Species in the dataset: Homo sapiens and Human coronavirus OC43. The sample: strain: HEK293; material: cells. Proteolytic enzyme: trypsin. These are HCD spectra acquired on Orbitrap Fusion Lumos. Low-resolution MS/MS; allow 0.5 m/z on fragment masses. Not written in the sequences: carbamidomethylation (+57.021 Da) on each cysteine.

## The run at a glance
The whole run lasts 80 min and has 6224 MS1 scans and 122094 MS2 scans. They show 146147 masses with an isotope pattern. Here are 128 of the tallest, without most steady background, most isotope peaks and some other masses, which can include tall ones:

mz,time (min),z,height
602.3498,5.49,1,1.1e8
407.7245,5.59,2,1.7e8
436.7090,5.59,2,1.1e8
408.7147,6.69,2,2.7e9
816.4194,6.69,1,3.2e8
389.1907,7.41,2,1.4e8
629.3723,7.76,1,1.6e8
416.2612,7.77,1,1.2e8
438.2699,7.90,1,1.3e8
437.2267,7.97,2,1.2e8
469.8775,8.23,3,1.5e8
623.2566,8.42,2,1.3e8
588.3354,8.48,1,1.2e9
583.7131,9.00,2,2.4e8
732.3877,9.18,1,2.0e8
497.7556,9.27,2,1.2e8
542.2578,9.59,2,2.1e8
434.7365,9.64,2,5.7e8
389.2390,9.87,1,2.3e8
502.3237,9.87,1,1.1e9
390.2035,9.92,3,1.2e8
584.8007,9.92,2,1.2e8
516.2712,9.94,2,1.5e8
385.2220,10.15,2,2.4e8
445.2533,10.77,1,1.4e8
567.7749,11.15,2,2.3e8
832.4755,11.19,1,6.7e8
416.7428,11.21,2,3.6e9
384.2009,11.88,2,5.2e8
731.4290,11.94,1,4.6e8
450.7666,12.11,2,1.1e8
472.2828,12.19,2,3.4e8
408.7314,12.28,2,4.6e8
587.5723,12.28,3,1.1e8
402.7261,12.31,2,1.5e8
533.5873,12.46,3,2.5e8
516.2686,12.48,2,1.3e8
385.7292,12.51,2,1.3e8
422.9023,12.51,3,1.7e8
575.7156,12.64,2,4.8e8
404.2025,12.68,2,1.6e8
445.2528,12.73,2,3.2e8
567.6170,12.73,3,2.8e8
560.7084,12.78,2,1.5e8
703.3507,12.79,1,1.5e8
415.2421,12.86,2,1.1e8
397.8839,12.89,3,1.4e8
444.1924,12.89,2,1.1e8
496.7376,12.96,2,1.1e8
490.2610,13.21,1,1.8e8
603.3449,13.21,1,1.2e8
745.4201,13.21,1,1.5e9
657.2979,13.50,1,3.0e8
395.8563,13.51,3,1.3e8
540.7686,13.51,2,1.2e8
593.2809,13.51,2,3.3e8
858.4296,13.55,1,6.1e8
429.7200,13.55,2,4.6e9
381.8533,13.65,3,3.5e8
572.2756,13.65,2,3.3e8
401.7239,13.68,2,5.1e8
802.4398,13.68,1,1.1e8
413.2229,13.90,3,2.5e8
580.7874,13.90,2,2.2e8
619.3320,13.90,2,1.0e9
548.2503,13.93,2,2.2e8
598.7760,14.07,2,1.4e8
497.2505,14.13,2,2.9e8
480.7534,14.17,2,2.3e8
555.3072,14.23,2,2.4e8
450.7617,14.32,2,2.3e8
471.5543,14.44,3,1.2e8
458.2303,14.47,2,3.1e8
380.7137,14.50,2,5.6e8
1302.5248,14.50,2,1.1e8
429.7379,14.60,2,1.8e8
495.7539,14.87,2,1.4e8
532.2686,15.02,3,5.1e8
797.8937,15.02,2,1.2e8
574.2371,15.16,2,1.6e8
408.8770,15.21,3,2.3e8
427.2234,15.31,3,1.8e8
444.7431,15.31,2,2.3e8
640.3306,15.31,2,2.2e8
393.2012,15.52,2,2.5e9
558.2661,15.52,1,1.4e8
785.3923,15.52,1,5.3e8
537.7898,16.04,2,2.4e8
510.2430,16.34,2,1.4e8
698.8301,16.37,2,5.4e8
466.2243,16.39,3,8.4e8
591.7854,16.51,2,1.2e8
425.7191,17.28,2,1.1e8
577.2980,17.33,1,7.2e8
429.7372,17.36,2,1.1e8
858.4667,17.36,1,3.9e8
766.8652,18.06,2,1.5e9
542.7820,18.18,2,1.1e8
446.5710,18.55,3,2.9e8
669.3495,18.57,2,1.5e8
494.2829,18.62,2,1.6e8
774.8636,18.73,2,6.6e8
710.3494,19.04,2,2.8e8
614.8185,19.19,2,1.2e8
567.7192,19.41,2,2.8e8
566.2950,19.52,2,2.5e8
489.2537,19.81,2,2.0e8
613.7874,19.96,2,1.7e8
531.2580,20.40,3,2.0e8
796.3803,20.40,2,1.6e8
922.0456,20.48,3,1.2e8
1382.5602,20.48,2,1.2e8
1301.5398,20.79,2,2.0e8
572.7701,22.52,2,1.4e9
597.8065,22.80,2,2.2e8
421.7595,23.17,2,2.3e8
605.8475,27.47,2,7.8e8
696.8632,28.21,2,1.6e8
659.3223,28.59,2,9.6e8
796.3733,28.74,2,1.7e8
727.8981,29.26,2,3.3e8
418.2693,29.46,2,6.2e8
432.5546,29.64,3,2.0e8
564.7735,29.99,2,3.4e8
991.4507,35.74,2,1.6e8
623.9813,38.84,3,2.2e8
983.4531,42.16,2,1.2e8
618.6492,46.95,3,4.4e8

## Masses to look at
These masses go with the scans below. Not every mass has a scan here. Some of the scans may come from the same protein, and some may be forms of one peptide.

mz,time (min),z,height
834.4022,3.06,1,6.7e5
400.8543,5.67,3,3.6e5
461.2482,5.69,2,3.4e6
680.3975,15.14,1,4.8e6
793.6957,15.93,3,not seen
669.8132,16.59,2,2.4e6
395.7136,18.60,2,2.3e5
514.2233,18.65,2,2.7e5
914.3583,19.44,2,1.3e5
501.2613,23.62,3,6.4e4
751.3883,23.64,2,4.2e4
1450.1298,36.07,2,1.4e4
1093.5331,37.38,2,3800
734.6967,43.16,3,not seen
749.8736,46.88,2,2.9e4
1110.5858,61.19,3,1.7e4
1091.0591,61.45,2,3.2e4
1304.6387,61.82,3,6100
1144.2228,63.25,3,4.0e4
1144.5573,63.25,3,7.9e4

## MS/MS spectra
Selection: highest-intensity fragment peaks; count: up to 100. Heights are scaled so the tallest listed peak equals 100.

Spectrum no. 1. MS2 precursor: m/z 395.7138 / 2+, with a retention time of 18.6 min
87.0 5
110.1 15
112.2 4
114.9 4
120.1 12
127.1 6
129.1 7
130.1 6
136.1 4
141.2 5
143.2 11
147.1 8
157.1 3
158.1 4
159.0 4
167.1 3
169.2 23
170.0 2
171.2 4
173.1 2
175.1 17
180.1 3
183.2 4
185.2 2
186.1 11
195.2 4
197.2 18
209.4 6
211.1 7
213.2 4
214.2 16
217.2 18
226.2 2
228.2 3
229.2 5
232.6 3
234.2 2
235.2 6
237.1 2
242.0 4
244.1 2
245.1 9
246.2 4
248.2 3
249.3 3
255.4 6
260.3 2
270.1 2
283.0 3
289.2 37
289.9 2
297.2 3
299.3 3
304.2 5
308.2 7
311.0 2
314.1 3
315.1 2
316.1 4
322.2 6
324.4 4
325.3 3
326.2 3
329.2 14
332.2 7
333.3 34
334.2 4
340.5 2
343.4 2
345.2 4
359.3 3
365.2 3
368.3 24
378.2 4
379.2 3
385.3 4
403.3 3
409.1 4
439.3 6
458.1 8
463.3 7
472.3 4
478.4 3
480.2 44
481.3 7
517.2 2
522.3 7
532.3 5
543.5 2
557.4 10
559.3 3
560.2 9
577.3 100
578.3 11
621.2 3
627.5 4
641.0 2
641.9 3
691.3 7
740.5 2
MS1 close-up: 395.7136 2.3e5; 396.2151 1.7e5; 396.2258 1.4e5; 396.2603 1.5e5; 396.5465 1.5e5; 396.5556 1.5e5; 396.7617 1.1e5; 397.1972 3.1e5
Annotation: 120.1 immonium F; 157.1 y1-H2O; 175.1 y1; 186.1 a2; 197.2 b2-NH3; 214.2 b2; 229.2 y2-NH3; 246.2 y2; 289.2 y5 2+; 333.3 y3; 458.1 b4; 480.2 y4; 481.3 y4 isotope; 559.3 y5-H2O; 560.2 y5-NH3; 577.3 y5; 578.3 y5 isotope; 691.3 y6
Leading candidate: VNPFSAR [0.99]

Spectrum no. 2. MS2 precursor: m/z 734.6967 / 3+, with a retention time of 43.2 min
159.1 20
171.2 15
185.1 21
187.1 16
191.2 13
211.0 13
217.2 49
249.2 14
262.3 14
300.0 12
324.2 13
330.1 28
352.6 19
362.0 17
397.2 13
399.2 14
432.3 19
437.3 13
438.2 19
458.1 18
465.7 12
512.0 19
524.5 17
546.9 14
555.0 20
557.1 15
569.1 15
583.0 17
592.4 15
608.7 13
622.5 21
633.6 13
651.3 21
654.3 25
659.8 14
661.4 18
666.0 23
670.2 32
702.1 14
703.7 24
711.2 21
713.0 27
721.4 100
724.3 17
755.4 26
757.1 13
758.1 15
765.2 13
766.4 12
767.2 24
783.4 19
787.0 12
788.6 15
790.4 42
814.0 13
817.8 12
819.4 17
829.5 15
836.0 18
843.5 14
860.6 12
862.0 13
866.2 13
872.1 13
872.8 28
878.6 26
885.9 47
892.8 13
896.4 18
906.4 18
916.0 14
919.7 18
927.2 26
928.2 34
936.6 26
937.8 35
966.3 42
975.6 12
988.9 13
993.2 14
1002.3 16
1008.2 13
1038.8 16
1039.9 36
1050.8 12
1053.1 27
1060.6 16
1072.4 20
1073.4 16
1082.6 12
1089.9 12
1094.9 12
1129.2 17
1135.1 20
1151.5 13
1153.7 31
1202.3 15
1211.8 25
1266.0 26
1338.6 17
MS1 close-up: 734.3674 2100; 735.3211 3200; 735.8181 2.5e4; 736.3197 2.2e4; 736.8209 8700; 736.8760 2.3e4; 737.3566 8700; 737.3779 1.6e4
Annotation: 217.2 b2; 633.6 y11 2+; 670.2 b6; 702.1 y12 2+; 721.4 y6; 766.4 y13 2+; 872.8 y15 2+; 936.6 b8 or y16 2+; 937.8 y8; 993.2 y17 2+; 1038.8 y9
Leading candidate: SEIQVLEHLNTTDPNSTFR picked at isotope +1 [0.80] or SEIQVLEHLN(+0.98)TTDPNSTFR [0.10]

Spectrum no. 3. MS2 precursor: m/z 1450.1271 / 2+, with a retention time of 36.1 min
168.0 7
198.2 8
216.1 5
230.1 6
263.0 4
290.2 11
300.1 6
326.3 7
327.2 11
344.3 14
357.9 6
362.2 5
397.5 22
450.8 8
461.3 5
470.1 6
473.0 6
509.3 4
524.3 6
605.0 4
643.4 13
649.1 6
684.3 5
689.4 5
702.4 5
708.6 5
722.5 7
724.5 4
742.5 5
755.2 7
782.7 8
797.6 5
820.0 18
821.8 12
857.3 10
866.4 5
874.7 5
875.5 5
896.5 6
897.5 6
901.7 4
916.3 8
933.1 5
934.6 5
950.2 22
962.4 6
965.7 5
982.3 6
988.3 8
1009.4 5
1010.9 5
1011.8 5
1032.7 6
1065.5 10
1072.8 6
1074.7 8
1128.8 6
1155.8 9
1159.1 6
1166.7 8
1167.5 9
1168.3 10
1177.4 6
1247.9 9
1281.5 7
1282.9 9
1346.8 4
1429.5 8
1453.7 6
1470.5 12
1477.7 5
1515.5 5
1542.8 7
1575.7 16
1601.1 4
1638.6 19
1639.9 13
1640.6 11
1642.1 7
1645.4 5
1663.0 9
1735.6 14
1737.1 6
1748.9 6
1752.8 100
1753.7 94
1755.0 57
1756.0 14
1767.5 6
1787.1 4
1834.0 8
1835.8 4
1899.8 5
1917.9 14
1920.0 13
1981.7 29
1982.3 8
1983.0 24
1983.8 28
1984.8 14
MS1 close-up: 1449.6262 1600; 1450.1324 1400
Annotation: none made
Leading candidate: none found

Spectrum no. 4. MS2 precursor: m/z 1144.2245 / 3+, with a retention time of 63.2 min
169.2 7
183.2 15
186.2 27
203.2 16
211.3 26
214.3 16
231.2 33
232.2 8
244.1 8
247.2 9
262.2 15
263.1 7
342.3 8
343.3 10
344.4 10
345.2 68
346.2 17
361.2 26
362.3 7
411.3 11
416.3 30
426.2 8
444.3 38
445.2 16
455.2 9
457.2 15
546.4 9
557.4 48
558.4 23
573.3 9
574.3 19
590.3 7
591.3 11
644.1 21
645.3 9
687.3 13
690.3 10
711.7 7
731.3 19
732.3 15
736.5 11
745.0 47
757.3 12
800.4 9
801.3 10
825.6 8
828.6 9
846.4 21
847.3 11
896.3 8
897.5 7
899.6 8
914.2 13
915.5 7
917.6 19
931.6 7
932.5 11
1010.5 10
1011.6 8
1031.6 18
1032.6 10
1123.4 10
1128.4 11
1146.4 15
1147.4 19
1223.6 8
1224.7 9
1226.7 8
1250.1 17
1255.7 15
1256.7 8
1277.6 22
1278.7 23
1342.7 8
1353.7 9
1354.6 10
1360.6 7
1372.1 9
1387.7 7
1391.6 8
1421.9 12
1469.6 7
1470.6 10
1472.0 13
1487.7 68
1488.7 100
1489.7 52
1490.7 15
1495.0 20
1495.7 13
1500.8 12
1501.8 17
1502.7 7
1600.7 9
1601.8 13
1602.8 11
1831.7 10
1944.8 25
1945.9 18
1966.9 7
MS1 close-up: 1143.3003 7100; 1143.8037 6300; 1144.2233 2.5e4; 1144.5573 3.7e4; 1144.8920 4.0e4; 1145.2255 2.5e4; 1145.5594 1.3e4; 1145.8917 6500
Annotation: 203.2 a2; 231.2 b2; 262.2 y2; 343.3 y3-H2O; 345.2 b3; 361.2 y3; 362.3 y3 isotope; 416.3 a4; 426.2 b4-H2O; 444.3 b4; 445.2 b4 isotope; 557.4 y5; 558.4 y5 isotope; 573.3 b5-H2O; 591.3 b5; 690.3 b6; 731.3 y7; 825.6 b15-H2O 2+; 846.4 y8; 847.3 y8 isotope; 899.6 y9-H2O; 917.6 y9; 1031.6 y10; 1032.6 y10 isotope; 1277.6 y12; 1469.6 y14-H2O; 1487.7 y14; 1600.7 y15 or y29 2+
Leading candidate: TENVFVDEPLIHATTYIPLMDNADSSPVVDK [0.99]

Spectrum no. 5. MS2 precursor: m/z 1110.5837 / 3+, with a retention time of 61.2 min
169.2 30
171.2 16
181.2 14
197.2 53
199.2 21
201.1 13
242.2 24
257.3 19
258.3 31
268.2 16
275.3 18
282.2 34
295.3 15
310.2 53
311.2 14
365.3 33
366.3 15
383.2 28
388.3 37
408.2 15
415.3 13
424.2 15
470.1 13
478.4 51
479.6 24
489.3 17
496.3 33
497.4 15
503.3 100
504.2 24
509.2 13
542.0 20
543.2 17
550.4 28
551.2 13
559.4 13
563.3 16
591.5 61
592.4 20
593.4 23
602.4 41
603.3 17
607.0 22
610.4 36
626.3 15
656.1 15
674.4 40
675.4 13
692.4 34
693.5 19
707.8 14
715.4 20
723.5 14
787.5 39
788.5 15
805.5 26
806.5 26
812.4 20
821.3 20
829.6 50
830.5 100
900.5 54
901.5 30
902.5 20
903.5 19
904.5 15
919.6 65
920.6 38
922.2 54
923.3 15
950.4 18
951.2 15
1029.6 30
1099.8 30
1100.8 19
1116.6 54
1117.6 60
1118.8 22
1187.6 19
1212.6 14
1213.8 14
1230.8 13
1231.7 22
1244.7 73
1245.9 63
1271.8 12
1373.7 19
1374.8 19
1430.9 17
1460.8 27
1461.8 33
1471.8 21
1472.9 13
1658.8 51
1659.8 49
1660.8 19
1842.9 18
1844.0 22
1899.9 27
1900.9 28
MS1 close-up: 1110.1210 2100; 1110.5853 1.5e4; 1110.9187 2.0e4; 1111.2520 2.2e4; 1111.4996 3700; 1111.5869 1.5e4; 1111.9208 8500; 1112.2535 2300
Annotation: 169.2 a2; 197.2 b2; 257.3 y2-H2O; 275.3 y2; 282.2 a3; 310.2 b3; 388.3 y3; 415.3 y7 2+; 478.4 b5; 503.3 y4; 504.2 y4 isotope; 591.5 b6; 592.4 b6 isotope; 602.4 y5; 603.3 y5 isotope; 674.4 b7-H2O; 675.4 b7-H2O isotope; 692.4 b7; 693.5 b7 isotope; 715.4 y6; 805.5 b8; 812.4 y7-NH3; 829.6 y7; 900.5 y8; 901.5 y8 isotope; 919.6 b9; 920.6 b9 isotope; 922.2 y18 2+; 950.4 y19 2+; 1029.6 y9; 1116.6 y10; 1117.6 b11; 1187.6 y11; 1230.8 b12; 1244.7 y12; 1245.9 y12 isotope; 1373.7 y13; 1374.8 y13 isotope; 1430.9 b14; 1460.8 y14; 1471.8 b30 2+; 1658.8 y16; 1659.8 y16 isotope; 1842.9 y18; 1844.0 y18 isotope; 1899.9 y19; 1900.9 y19 isotope
Leading candidate: PVLPALTINPTIAEGPSPTSEGASEANLVDLQK [0.99]

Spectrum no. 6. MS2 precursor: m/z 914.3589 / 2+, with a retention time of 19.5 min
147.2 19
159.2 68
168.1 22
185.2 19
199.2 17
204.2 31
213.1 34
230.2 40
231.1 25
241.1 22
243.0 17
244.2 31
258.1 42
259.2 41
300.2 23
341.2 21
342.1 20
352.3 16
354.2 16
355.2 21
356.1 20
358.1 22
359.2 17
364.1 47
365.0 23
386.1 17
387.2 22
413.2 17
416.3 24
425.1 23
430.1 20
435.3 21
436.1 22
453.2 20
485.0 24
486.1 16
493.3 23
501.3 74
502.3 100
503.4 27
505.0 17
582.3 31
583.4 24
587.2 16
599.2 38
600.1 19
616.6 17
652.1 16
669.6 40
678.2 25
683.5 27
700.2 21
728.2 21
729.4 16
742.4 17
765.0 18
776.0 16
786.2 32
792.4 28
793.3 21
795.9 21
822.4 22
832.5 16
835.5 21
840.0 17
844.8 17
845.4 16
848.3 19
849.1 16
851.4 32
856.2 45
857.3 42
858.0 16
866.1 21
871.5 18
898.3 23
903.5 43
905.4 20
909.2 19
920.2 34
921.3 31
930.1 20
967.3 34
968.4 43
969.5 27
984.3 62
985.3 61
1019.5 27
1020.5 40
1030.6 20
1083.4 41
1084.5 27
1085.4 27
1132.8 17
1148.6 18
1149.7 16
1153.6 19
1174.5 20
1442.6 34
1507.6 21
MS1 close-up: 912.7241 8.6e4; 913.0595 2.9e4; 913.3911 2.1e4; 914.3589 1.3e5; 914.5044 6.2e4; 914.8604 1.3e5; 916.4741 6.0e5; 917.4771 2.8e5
Annotation: 147.2 y1; 204.2 y2; 230.2 a2; 258.1 b2; 364.1 y3; 387.2 b3; 502.3 b4; 503.4 b4 isotope; 582.3 y5; 599.2 b5-NH3; 600.1 b5-NH3 isotope; 728.2 b6-NH3; 742.4 y6; 856.2 y7; 905.4 precursor-H2O 2+; 984.3 y8; 1083.4 y9; 1084.5 y9 isotope
Leading candidate: WAEDNEVQNCM(+15.99)ACGK [0.99]

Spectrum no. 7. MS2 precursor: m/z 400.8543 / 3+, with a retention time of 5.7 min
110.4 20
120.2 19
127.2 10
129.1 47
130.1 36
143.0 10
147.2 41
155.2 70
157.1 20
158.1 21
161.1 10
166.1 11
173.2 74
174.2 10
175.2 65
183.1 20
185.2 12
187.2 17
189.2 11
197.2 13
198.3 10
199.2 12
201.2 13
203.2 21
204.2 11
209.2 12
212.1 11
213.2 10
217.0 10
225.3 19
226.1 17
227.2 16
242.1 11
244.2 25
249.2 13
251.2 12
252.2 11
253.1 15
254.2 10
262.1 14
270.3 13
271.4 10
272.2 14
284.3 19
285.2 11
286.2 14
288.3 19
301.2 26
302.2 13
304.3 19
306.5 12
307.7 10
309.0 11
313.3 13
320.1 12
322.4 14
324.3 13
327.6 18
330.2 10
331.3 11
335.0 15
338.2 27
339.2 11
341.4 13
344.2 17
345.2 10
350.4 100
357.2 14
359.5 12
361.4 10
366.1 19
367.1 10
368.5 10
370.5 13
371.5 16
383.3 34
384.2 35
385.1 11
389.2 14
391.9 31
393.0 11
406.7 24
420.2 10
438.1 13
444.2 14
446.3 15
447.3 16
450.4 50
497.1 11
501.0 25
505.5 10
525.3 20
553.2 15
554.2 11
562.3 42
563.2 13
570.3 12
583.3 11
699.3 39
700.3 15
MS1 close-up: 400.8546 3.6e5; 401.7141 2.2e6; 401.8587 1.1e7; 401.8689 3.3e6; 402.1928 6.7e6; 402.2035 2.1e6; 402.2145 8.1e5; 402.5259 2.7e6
Annotation: 129.1 y1-H2O; 147.2 y1; 173.2 a2; 201.2 b2; 262.1 y2; 350.4 y6 2+; 389.2 b4; 406.7 y7 2+; 447.3 y4; 450.4 y8 2+; 501.0 y9 2+; 562.3 y5; 563.2 y5 isotope; 699.3 y6; 700.3 y6 isotope
Leading candidate: EATSLHDANDK [0.99]

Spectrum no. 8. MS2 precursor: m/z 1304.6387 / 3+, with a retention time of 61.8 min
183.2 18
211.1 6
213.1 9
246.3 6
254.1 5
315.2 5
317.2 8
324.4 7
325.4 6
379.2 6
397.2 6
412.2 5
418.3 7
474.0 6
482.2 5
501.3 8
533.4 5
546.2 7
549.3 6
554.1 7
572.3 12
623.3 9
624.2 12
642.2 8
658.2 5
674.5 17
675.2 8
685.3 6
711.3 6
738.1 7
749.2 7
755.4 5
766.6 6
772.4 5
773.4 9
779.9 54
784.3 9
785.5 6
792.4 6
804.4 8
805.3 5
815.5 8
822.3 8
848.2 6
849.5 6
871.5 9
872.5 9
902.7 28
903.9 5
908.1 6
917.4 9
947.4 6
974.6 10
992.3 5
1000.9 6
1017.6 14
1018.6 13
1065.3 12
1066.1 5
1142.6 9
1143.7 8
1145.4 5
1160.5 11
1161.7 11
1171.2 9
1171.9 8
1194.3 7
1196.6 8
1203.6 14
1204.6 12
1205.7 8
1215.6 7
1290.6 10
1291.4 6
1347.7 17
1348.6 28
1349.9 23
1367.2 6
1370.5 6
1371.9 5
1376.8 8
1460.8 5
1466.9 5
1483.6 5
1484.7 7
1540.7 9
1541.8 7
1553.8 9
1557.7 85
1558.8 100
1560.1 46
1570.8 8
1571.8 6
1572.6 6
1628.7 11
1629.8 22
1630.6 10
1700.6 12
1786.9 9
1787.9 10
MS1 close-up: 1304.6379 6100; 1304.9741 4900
Annotation: 246.3 y2; 254.1 b3-H2O; 317.2 y3; 418.3 y4; 546.2 y5; 674.5 y6; 755.4 y7-H2O; 773.4 y7; 779.9 y15 2+; 804.4 b8-H2O; 805.3 b8-H2O isotope; 822.3 b8; 902.7 y8; 917.4 b9-H2O; 974.6 b10-H2O; 1017.6 y9; 1065.3 y22 2+; 1160.5 b12; 1171.2 y24 2+; 1203.6 y11; 1204.6 y11 isotope; 1290.6 y12; 1347.7 y13; 1460.8 y14; 1483.6 b15; 1540.7 y15-NH3; 1541.8 y15-NH3 isotope; 1557.7 y15; 1558.8 y15 isotope; 1570.8 b16; 1571.8 b16 isotope; 1628.7 y16; 1786.9 y18; 1787.9 y18 isotope
Leading candidate: TLGGYSWGLGPAPLLSPDPSSASAAPIGSGEDEVQQTAAR picked at isotope +1 [0.45]

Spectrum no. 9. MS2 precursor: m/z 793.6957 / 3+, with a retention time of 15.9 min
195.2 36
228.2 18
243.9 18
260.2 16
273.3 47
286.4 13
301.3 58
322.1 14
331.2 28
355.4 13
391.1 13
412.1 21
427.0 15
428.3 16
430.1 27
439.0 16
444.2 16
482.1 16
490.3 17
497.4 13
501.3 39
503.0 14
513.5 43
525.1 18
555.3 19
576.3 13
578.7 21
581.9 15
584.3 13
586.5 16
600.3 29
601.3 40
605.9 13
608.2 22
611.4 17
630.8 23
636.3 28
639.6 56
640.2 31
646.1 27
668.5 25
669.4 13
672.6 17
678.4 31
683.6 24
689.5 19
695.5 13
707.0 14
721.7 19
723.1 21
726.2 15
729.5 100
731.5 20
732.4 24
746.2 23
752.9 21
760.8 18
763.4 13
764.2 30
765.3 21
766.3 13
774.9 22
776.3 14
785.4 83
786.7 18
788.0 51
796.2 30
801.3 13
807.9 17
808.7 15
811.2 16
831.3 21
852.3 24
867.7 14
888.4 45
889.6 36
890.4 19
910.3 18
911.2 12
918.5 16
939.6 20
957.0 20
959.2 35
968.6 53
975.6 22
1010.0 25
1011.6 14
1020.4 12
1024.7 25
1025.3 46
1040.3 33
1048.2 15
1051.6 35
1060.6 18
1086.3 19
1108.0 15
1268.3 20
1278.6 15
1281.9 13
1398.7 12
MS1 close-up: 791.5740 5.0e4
Annotation: 260.2 y2; 273.3 a2; 331.2 y3; 412.1 b3-H2O; 430.1 b3; 444.2 y4; 501.3 b4; 513.5 y10 2+; 600.3 b5; 605.9 b11 2+; 746.2 b14 2+; 774.9 b15 2+; 788.0 precursor-H2O 3+; 831.3 y8; 852.3 b7; 888.4 y9; 968.6 b19 2+; 975.6 y20 2+; 1025.3 b20 2+ or y10; 1040.3 y21 2+; 1051.6 b21-H2O 2+; 1060.6 b21 2+
Leading candidate: HYEAVHDAGN(+0.98)DSGHGGESNLALK [0.90]

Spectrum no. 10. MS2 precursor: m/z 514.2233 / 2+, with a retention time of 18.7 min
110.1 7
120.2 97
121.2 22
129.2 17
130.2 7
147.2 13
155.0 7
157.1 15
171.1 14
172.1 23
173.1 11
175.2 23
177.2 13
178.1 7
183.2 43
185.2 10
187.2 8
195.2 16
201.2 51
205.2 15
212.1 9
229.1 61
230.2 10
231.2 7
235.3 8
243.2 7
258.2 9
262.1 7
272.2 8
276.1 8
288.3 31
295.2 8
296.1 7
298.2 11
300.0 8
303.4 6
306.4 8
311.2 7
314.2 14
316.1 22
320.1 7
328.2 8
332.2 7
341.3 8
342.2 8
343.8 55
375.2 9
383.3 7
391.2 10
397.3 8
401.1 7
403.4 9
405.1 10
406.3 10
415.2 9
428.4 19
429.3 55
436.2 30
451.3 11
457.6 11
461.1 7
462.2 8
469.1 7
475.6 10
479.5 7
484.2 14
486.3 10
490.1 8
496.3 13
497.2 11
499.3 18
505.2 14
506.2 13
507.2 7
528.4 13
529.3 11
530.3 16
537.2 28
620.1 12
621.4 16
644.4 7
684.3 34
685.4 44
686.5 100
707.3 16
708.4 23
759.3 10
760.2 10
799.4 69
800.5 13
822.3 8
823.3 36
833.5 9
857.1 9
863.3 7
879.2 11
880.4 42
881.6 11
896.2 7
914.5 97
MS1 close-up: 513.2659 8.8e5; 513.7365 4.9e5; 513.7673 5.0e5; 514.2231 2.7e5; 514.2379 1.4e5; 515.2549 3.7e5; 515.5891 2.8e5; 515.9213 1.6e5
Annotation: 120.2 immonium F; 147.2 y1; 201.2 a2; 229.1 b2; 276.1 y2; 316.1 a3; 436.2 y3; 505.2 precursor-H2O 2+; 537.2 y4; 684.3 y5; 799.4 y6; 800.5 y6 isotope; 863.3 b7-H2O; 914.5 y7
Leading candidate: LDDFTCEK [0.99]

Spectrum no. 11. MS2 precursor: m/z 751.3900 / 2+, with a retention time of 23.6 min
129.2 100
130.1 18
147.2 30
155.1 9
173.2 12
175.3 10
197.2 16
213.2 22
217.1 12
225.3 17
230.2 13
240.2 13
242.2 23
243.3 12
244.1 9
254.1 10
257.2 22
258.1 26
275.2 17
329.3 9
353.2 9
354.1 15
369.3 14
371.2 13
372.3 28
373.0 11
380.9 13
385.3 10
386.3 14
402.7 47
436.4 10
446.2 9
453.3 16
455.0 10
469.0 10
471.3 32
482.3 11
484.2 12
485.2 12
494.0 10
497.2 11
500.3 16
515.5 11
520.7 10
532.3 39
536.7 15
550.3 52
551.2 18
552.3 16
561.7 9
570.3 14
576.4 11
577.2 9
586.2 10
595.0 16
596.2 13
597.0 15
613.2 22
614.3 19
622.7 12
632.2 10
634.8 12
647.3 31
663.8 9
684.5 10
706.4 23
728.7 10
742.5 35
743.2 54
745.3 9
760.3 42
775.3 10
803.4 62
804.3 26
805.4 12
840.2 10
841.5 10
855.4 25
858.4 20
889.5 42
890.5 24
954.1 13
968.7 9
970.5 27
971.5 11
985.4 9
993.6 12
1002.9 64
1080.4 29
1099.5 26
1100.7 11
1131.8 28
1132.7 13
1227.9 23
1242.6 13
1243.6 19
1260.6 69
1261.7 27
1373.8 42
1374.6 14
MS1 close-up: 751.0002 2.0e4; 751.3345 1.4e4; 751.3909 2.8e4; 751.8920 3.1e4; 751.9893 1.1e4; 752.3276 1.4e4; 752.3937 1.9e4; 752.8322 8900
Annotation: 129.2 y1-H2O; 147.2 y1; 225.3 b2-NH3; 242.2 b2; 257.2 y2-H2O; 275.2 y2; 353.2 b3-H2O; 354.1 b3-NH3; 371.2 b3; 380.9 y6 2+; 385.3 y3-H2O; 386.3 y3-NH3; 482.3 b4-H2O; 500.3 b4; 532.3 y4; 550.3 b9 2+; 647.3 y5; 760.3 y6; 855.4 b7; 889.5 y7; 890.5 y7 isotope; 970.5 b8; 971.5 b8 isotope; 1002.9 y8; 1099.5 b9; 1100.7 b9 isotope; 1131.8 y9; 1132.7 y9 isotope; 1260.6 y10; 1261.7 y10 isotope; 1373.8 y11; 1374.6 y11 isotope
Leading candidate: KLEELELDEQQK [0.99]

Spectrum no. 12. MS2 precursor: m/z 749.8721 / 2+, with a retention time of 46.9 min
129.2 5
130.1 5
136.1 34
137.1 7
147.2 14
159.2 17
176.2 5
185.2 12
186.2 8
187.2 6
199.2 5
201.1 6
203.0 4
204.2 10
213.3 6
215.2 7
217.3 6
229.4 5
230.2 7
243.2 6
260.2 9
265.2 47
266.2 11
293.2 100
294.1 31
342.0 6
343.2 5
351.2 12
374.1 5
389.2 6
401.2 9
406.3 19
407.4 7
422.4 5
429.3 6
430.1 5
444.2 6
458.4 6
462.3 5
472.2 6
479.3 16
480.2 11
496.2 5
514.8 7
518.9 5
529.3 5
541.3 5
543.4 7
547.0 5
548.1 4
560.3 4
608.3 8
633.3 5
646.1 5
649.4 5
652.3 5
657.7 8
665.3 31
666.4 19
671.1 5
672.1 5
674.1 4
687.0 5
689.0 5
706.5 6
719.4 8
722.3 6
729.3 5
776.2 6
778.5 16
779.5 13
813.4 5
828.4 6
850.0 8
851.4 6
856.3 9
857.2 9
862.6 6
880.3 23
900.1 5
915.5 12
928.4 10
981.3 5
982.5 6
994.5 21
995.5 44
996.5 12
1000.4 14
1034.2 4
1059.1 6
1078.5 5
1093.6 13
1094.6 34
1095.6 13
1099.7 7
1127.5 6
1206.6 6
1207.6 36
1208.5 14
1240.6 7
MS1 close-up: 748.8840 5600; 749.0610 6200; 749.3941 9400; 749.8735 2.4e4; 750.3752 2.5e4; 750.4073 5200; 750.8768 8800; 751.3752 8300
Annotation: 129.2 y1-H2O; 147.2 y1; 204.2 y2; 265.2 a2; 293.2 b2; 351.2 y3; 406.3 b3; 407.4 b3 isotope; 422.4 y4; 462.3 y5-NH3; 479.3 y5; 608.3 y6; 665.3 y7; 778.5 y8; 994.5 y10; 1093.6 y11; 1206.6 y12
Leading candidate: YEIVDTLGEGAFGK [0.99]

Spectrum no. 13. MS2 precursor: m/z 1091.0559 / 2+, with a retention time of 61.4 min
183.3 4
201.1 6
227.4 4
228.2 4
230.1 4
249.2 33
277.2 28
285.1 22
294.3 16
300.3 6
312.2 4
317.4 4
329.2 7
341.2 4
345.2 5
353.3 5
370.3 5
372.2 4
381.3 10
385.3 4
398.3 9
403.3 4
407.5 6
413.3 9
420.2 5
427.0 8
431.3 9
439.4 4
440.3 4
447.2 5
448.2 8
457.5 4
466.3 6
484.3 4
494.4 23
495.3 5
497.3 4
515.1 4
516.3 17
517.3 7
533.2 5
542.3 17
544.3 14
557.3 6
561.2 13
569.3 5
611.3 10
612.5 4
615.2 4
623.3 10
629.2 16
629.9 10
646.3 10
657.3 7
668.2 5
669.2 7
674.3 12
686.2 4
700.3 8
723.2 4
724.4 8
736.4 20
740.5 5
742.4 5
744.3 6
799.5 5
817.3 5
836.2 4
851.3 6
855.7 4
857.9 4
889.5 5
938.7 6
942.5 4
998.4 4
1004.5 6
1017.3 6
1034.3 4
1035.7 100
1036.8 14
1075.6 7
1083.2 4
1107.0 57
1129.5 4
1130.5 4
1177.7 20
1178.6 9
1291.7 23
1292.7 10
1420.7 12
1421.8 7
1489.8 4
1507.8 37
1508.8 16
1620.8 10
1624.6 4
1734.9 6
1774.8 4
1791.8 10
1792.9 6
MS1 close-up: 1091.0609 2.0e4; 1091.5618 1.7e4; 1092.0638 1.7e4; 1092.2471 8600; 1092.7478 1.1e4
Annotation: 249.2 a2; 277.2 b2; 294.3 y2; 372.2 b3-H2O; 407.5 y3; 447.2 b4; 494.4 y4; 495.3 y4 isotope; 533.2 a5; 544.3 b5-NH3; 561.2 b5; 623.3 y5; 646.3 a6 or y12 2+; 657.3 b6-NH3; 674.3 b6; 736.4 y6; 744.3 b7-NH3; 851.3 y7; 938.7 y8; 1004.5 b9; 1035.7 y9; 1036.8 y9 isotope; 1075.6 b10; 1107.0 y10; 1129.5 b11-NH3; 1130.5 b11-NH3 isotope; 1177.7 y11; 1178.6 y11 isotope; 1291.7 y12; 1292.7 y12 isotope; 1420.7 y13; 1421.8 y13 isotope; 1489.8 y14-H2O; 1507.8 y14; 1508.8 y14 isotope; 1620.8 y15; 1734.9 y16; 1791.8 y17; 1792.9 y17 isotope
Leading candidate: LYIGNLSENAAPSDLESIFK [0.99]

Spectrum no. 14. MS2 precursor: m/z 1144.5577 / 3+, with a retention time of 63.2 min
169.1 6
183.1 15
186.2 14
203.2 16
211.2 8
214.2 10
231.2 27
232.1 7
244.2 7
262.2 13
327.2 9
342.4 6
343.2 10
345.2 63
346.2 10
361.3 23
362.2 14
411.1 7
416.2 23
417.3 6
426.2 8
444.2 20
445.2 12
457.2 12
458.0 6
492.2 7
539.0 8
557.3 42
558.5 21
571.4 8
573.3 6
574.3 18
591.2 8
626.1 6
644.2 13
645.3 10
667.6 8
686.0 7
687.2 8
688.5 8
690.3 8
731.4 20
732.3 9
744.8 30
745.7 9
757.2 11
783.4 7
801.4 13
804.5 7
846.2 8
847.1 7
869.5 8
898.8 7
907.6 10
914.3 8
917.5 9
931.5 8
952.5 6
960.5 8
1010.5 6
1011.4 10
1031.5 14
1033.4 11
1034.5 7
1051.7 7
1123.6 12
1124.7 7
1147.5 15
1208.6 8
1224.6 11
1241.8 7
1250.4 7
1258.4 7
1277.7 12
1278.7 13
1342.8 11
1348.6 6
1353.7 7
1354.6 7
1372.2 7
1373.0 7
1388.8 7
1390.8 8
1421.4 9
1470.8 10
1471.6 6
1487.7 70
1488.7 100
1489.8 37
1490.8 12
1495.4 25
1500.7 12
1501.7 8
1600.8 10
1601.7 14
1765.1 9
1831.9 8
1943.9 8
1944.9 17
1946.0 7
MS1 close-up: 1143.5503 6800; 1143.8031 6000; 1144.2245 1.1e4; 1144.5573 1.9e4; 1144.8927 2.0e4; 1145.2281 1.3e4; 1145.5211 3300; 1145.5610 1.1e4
Relative to scan 4, this peptide measures about 1.00 Da heavier. Recurring here: scan 4's b4, b5, b6, y2, y3, y5, y7 and y9.
Annotation: 203.2 a2; 231.2 b2; 244.2 y2-H2O; 262.2 y2; 327.2 b3-H2O; 343.2 y3-H2O; 345.2 b3; 361.3 y3; 416.2 a4; 426.2 b4-H2O; 444.2 b4; 557.3 y5; 573.3 b5-H2O; 574.3 b5-NH3 or y11 2+; 591.2 b5; 644.2 y6; 690.3 b6; 731.4 y7; 732.3 y7 isotope; 744.8 y14 2+; 801.4 y15 2+ or y22 3+; 917.5 y9; 1010.5 y19-H2O 2+; 1031.5 b9; 1147.5 y11; 1258.4 b22 2+; 1278.7 y12; 1421.4 y26 2+; 1470.8 y14-H2O; 1488.7 y14; 1489.8 y14 isotope; 1601.7 y15; 1943.9 b17
Leading candidate: TENVFVDEPLIHATTYIPLMDN(+0.98)ADSSPVVDK [0.85]

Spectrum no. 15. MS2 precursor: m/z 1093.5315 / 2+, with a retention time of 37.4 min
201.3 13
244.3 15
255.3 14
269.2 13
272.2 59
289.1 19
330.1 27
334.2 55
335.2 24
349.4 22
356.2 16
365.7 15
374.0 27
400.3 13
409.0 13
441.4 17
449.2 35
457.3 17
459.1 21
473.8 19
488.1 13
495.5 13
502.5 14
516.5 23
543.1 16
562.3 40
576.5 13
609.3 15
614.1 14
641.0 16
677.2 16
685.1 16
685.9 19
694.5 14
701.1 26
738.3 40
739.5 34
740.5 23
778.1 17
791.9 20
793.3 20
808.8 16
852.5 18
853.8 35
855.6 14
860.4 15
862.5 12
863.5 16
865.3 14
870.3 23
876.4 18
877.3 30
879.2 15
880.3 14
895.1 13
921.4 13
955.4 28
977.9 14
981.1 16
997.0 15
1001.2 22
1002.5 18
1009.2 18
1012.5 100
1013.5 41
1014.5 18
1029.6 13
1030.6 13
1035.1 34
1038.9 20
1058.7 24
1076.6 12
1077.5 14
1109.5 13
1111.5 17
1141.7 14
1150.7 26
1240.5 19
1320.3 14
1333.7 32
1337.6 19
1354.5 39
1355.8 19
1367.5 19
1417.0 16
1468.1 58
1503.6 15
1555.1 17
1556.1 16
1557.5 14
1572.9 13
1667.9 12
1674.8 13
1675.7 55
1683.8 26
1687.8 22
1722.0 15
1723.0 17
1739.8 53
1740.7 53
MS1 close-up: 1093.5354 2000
Annotation: 272.2 y2; 334.2 b3; 400.3 y3; 516.5 a5; 738.3 y6; 852.5 y7; 1077.5 b10; 1109.5 y9; 1739.8 y15; 1740.7 y15 isotope
Leading candidate: VAYIPDEM(+15.99)AAQQ(+0.98)NPLQQPR [0.50] or VAYIPDEM(+15.99)AAQQN(+0.98)PLQQPR [0.20] or VAYIPDEM(+15.99)AAQ(+0.98)QNPLQQPR [0.10]

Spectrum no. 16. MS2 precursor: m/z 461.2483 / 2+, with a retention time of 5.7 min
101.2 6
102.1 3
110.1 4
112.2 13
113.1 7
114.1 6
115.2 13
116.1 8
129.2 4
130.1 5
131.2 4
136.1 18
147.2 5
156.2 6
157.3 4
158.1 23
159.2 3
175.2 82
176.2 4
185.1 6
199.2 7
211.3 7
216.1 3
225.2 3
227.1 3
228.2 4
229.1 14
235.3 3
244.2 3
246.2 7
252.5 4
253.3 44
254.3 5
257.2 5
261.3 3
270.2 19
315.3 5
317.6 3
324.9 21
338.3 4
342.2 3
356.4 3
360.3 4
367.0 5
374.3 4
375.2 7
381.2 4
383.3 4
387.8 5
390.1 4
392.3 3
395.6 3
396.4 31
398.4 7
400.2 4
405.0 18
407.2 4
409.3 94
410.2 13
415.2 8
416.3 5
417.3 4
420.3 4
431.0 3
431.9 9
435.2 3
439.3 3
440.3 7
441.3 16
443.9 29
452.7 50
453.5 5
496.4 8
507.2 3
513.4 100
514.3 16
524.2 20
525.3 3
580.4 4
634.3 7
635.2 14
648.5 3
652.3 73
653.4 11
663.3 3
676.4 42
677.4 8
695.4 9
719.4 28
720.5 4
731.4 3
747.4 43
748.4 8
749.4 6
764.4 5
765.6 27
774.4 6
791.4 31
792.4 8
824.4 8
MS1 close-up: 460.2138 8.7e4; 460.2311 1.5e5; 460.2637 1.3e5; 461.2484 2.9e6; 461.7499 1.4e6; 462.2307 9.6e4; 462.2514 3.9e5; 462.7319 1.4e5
Annotation: 136.1 immonium Y; 158.1 y1-NH3; 175.2 y1; 228.2 y2-H2O; 229.1 y2-NH3; 246.2 y2; 253.3 b2-NH3; 270.2 b2; 381.2 b3-NH3; 392.3 y3-NH3; 398.4 b3; 405.0 y6 2+; 409.3 y3; 410.2 y3 isotope; 452.7 precursor-H2O 2+; 496.4 b4-NH3; 513.4 b4; 514.3 b4 isotope; 524.2 y4; 525.3 y4 isotope; 634.3 y5-H2O; 635.2 y5-NH3; 652.3 y5; 653.4 y5 isotope; 676.4 b5; 677.4 b5 isotope; 719.4 a6; 747.4 b6; 748.4 b6 isotope; 791.4 y6-NH3; 792.4 y6-NH3 isotope
Leading candidate: LRQDYAR [0.99]

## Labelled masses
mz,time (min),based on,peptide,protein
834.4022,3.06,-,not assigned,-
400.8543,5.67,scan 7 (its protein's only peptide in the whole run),EATSLHDANDK,PPFIA3 (rests on one peptide)
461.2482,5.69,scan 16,LRQDYAR,KTN1
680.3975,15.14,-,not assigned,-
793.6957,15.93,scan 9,HYEAVHDAGN(+0.98)DSGHGGESNLALK,EEA1
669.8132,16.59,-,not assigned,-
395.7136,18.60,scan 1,VNPFSAR,TESK2
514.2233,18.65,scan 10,LDDFTCEK,TESK2
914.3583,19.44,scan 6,WAEDNEVQNCM(+15.99)ACGK,EEA1
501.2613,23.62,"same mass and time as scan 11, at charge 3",KLEELELDEQQK,MAP2K2
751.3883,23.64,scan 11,KLEELELDEQQK,MAP2K2
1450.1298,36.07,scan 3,not assigned,-
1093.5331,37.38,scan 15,VAYIPDEM(+15.99)AAQQ(+0.98)NPLQQPR (site uncertain),IGF2BP3
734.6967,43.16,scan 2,SEIQVLEHLNTTDPNSTFR picked at isotope +1 (uncertain),CLK1
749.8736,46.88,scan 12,YEIVDTLGEGAFGK,CLK1 (or a close relative)
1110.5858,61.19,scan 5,PVLPALTINPTIAEGPSPTSEGASEANLVDLQK,MAP2K2
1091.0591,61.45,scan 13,LYIGNLSENAAPSDLESIFK,IGF2BP3
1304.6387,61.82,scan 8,TLGGYSWGLGPAPLLSPDPSSASAAPIGSGEDEVQQTAAR picked at isotope +1 (only a guess),"TMEM161A, if the peptide is right"
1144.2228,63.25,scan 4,TENVFVDEPLIHATTYIPLMDNADSSPVVDK,KTN1
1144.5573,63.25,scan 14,TENVFVDEPLIHATTYIPLMDN(+0.98)ADSSPVVDK,KTN1

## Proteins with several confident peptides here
- Scans 1 and 10: 2 peptides of Dual specificity testis-specific protein kinase 2 (TESK2, Q96S53). These scans cover residues 56-63 and 399-405 of its 571 residues.
- Scans 2 and 12: 2 peptides of Dual specificity protein kinase CLK1 (CLK1, P49759). These scans cover residues 161-174 and 205-223 of its 484 residues. 1 of the peptides could also come from a close relative.
- Scans 4, 14 and 16: 2 peptides of Kinectin (KTN1, Q86UP2). These scans cover residues 218-248 and 451-457 of its 1357 residues.
- Scans 5 and 11: 2 peptides of Dual specificity mitogen-activated protein kinase kinase 2 (MAP2K2, P36507). These scans cover residues 7-51 of its 400 residues.
- Scans 6 and 9: 2 peptides of Early endosome antigen 1 (EEA1, Q15075). These scans cover residues 59-81 and 1349-1363 of its 1411 residues.
- Scans 13 and 15: 2 peptides of Insulin-like growth factor 2 mRNA-binding protein 3 (IGF2BP3, O00425). These scans cover residues 4-23 and 151-169 of its 579 residues.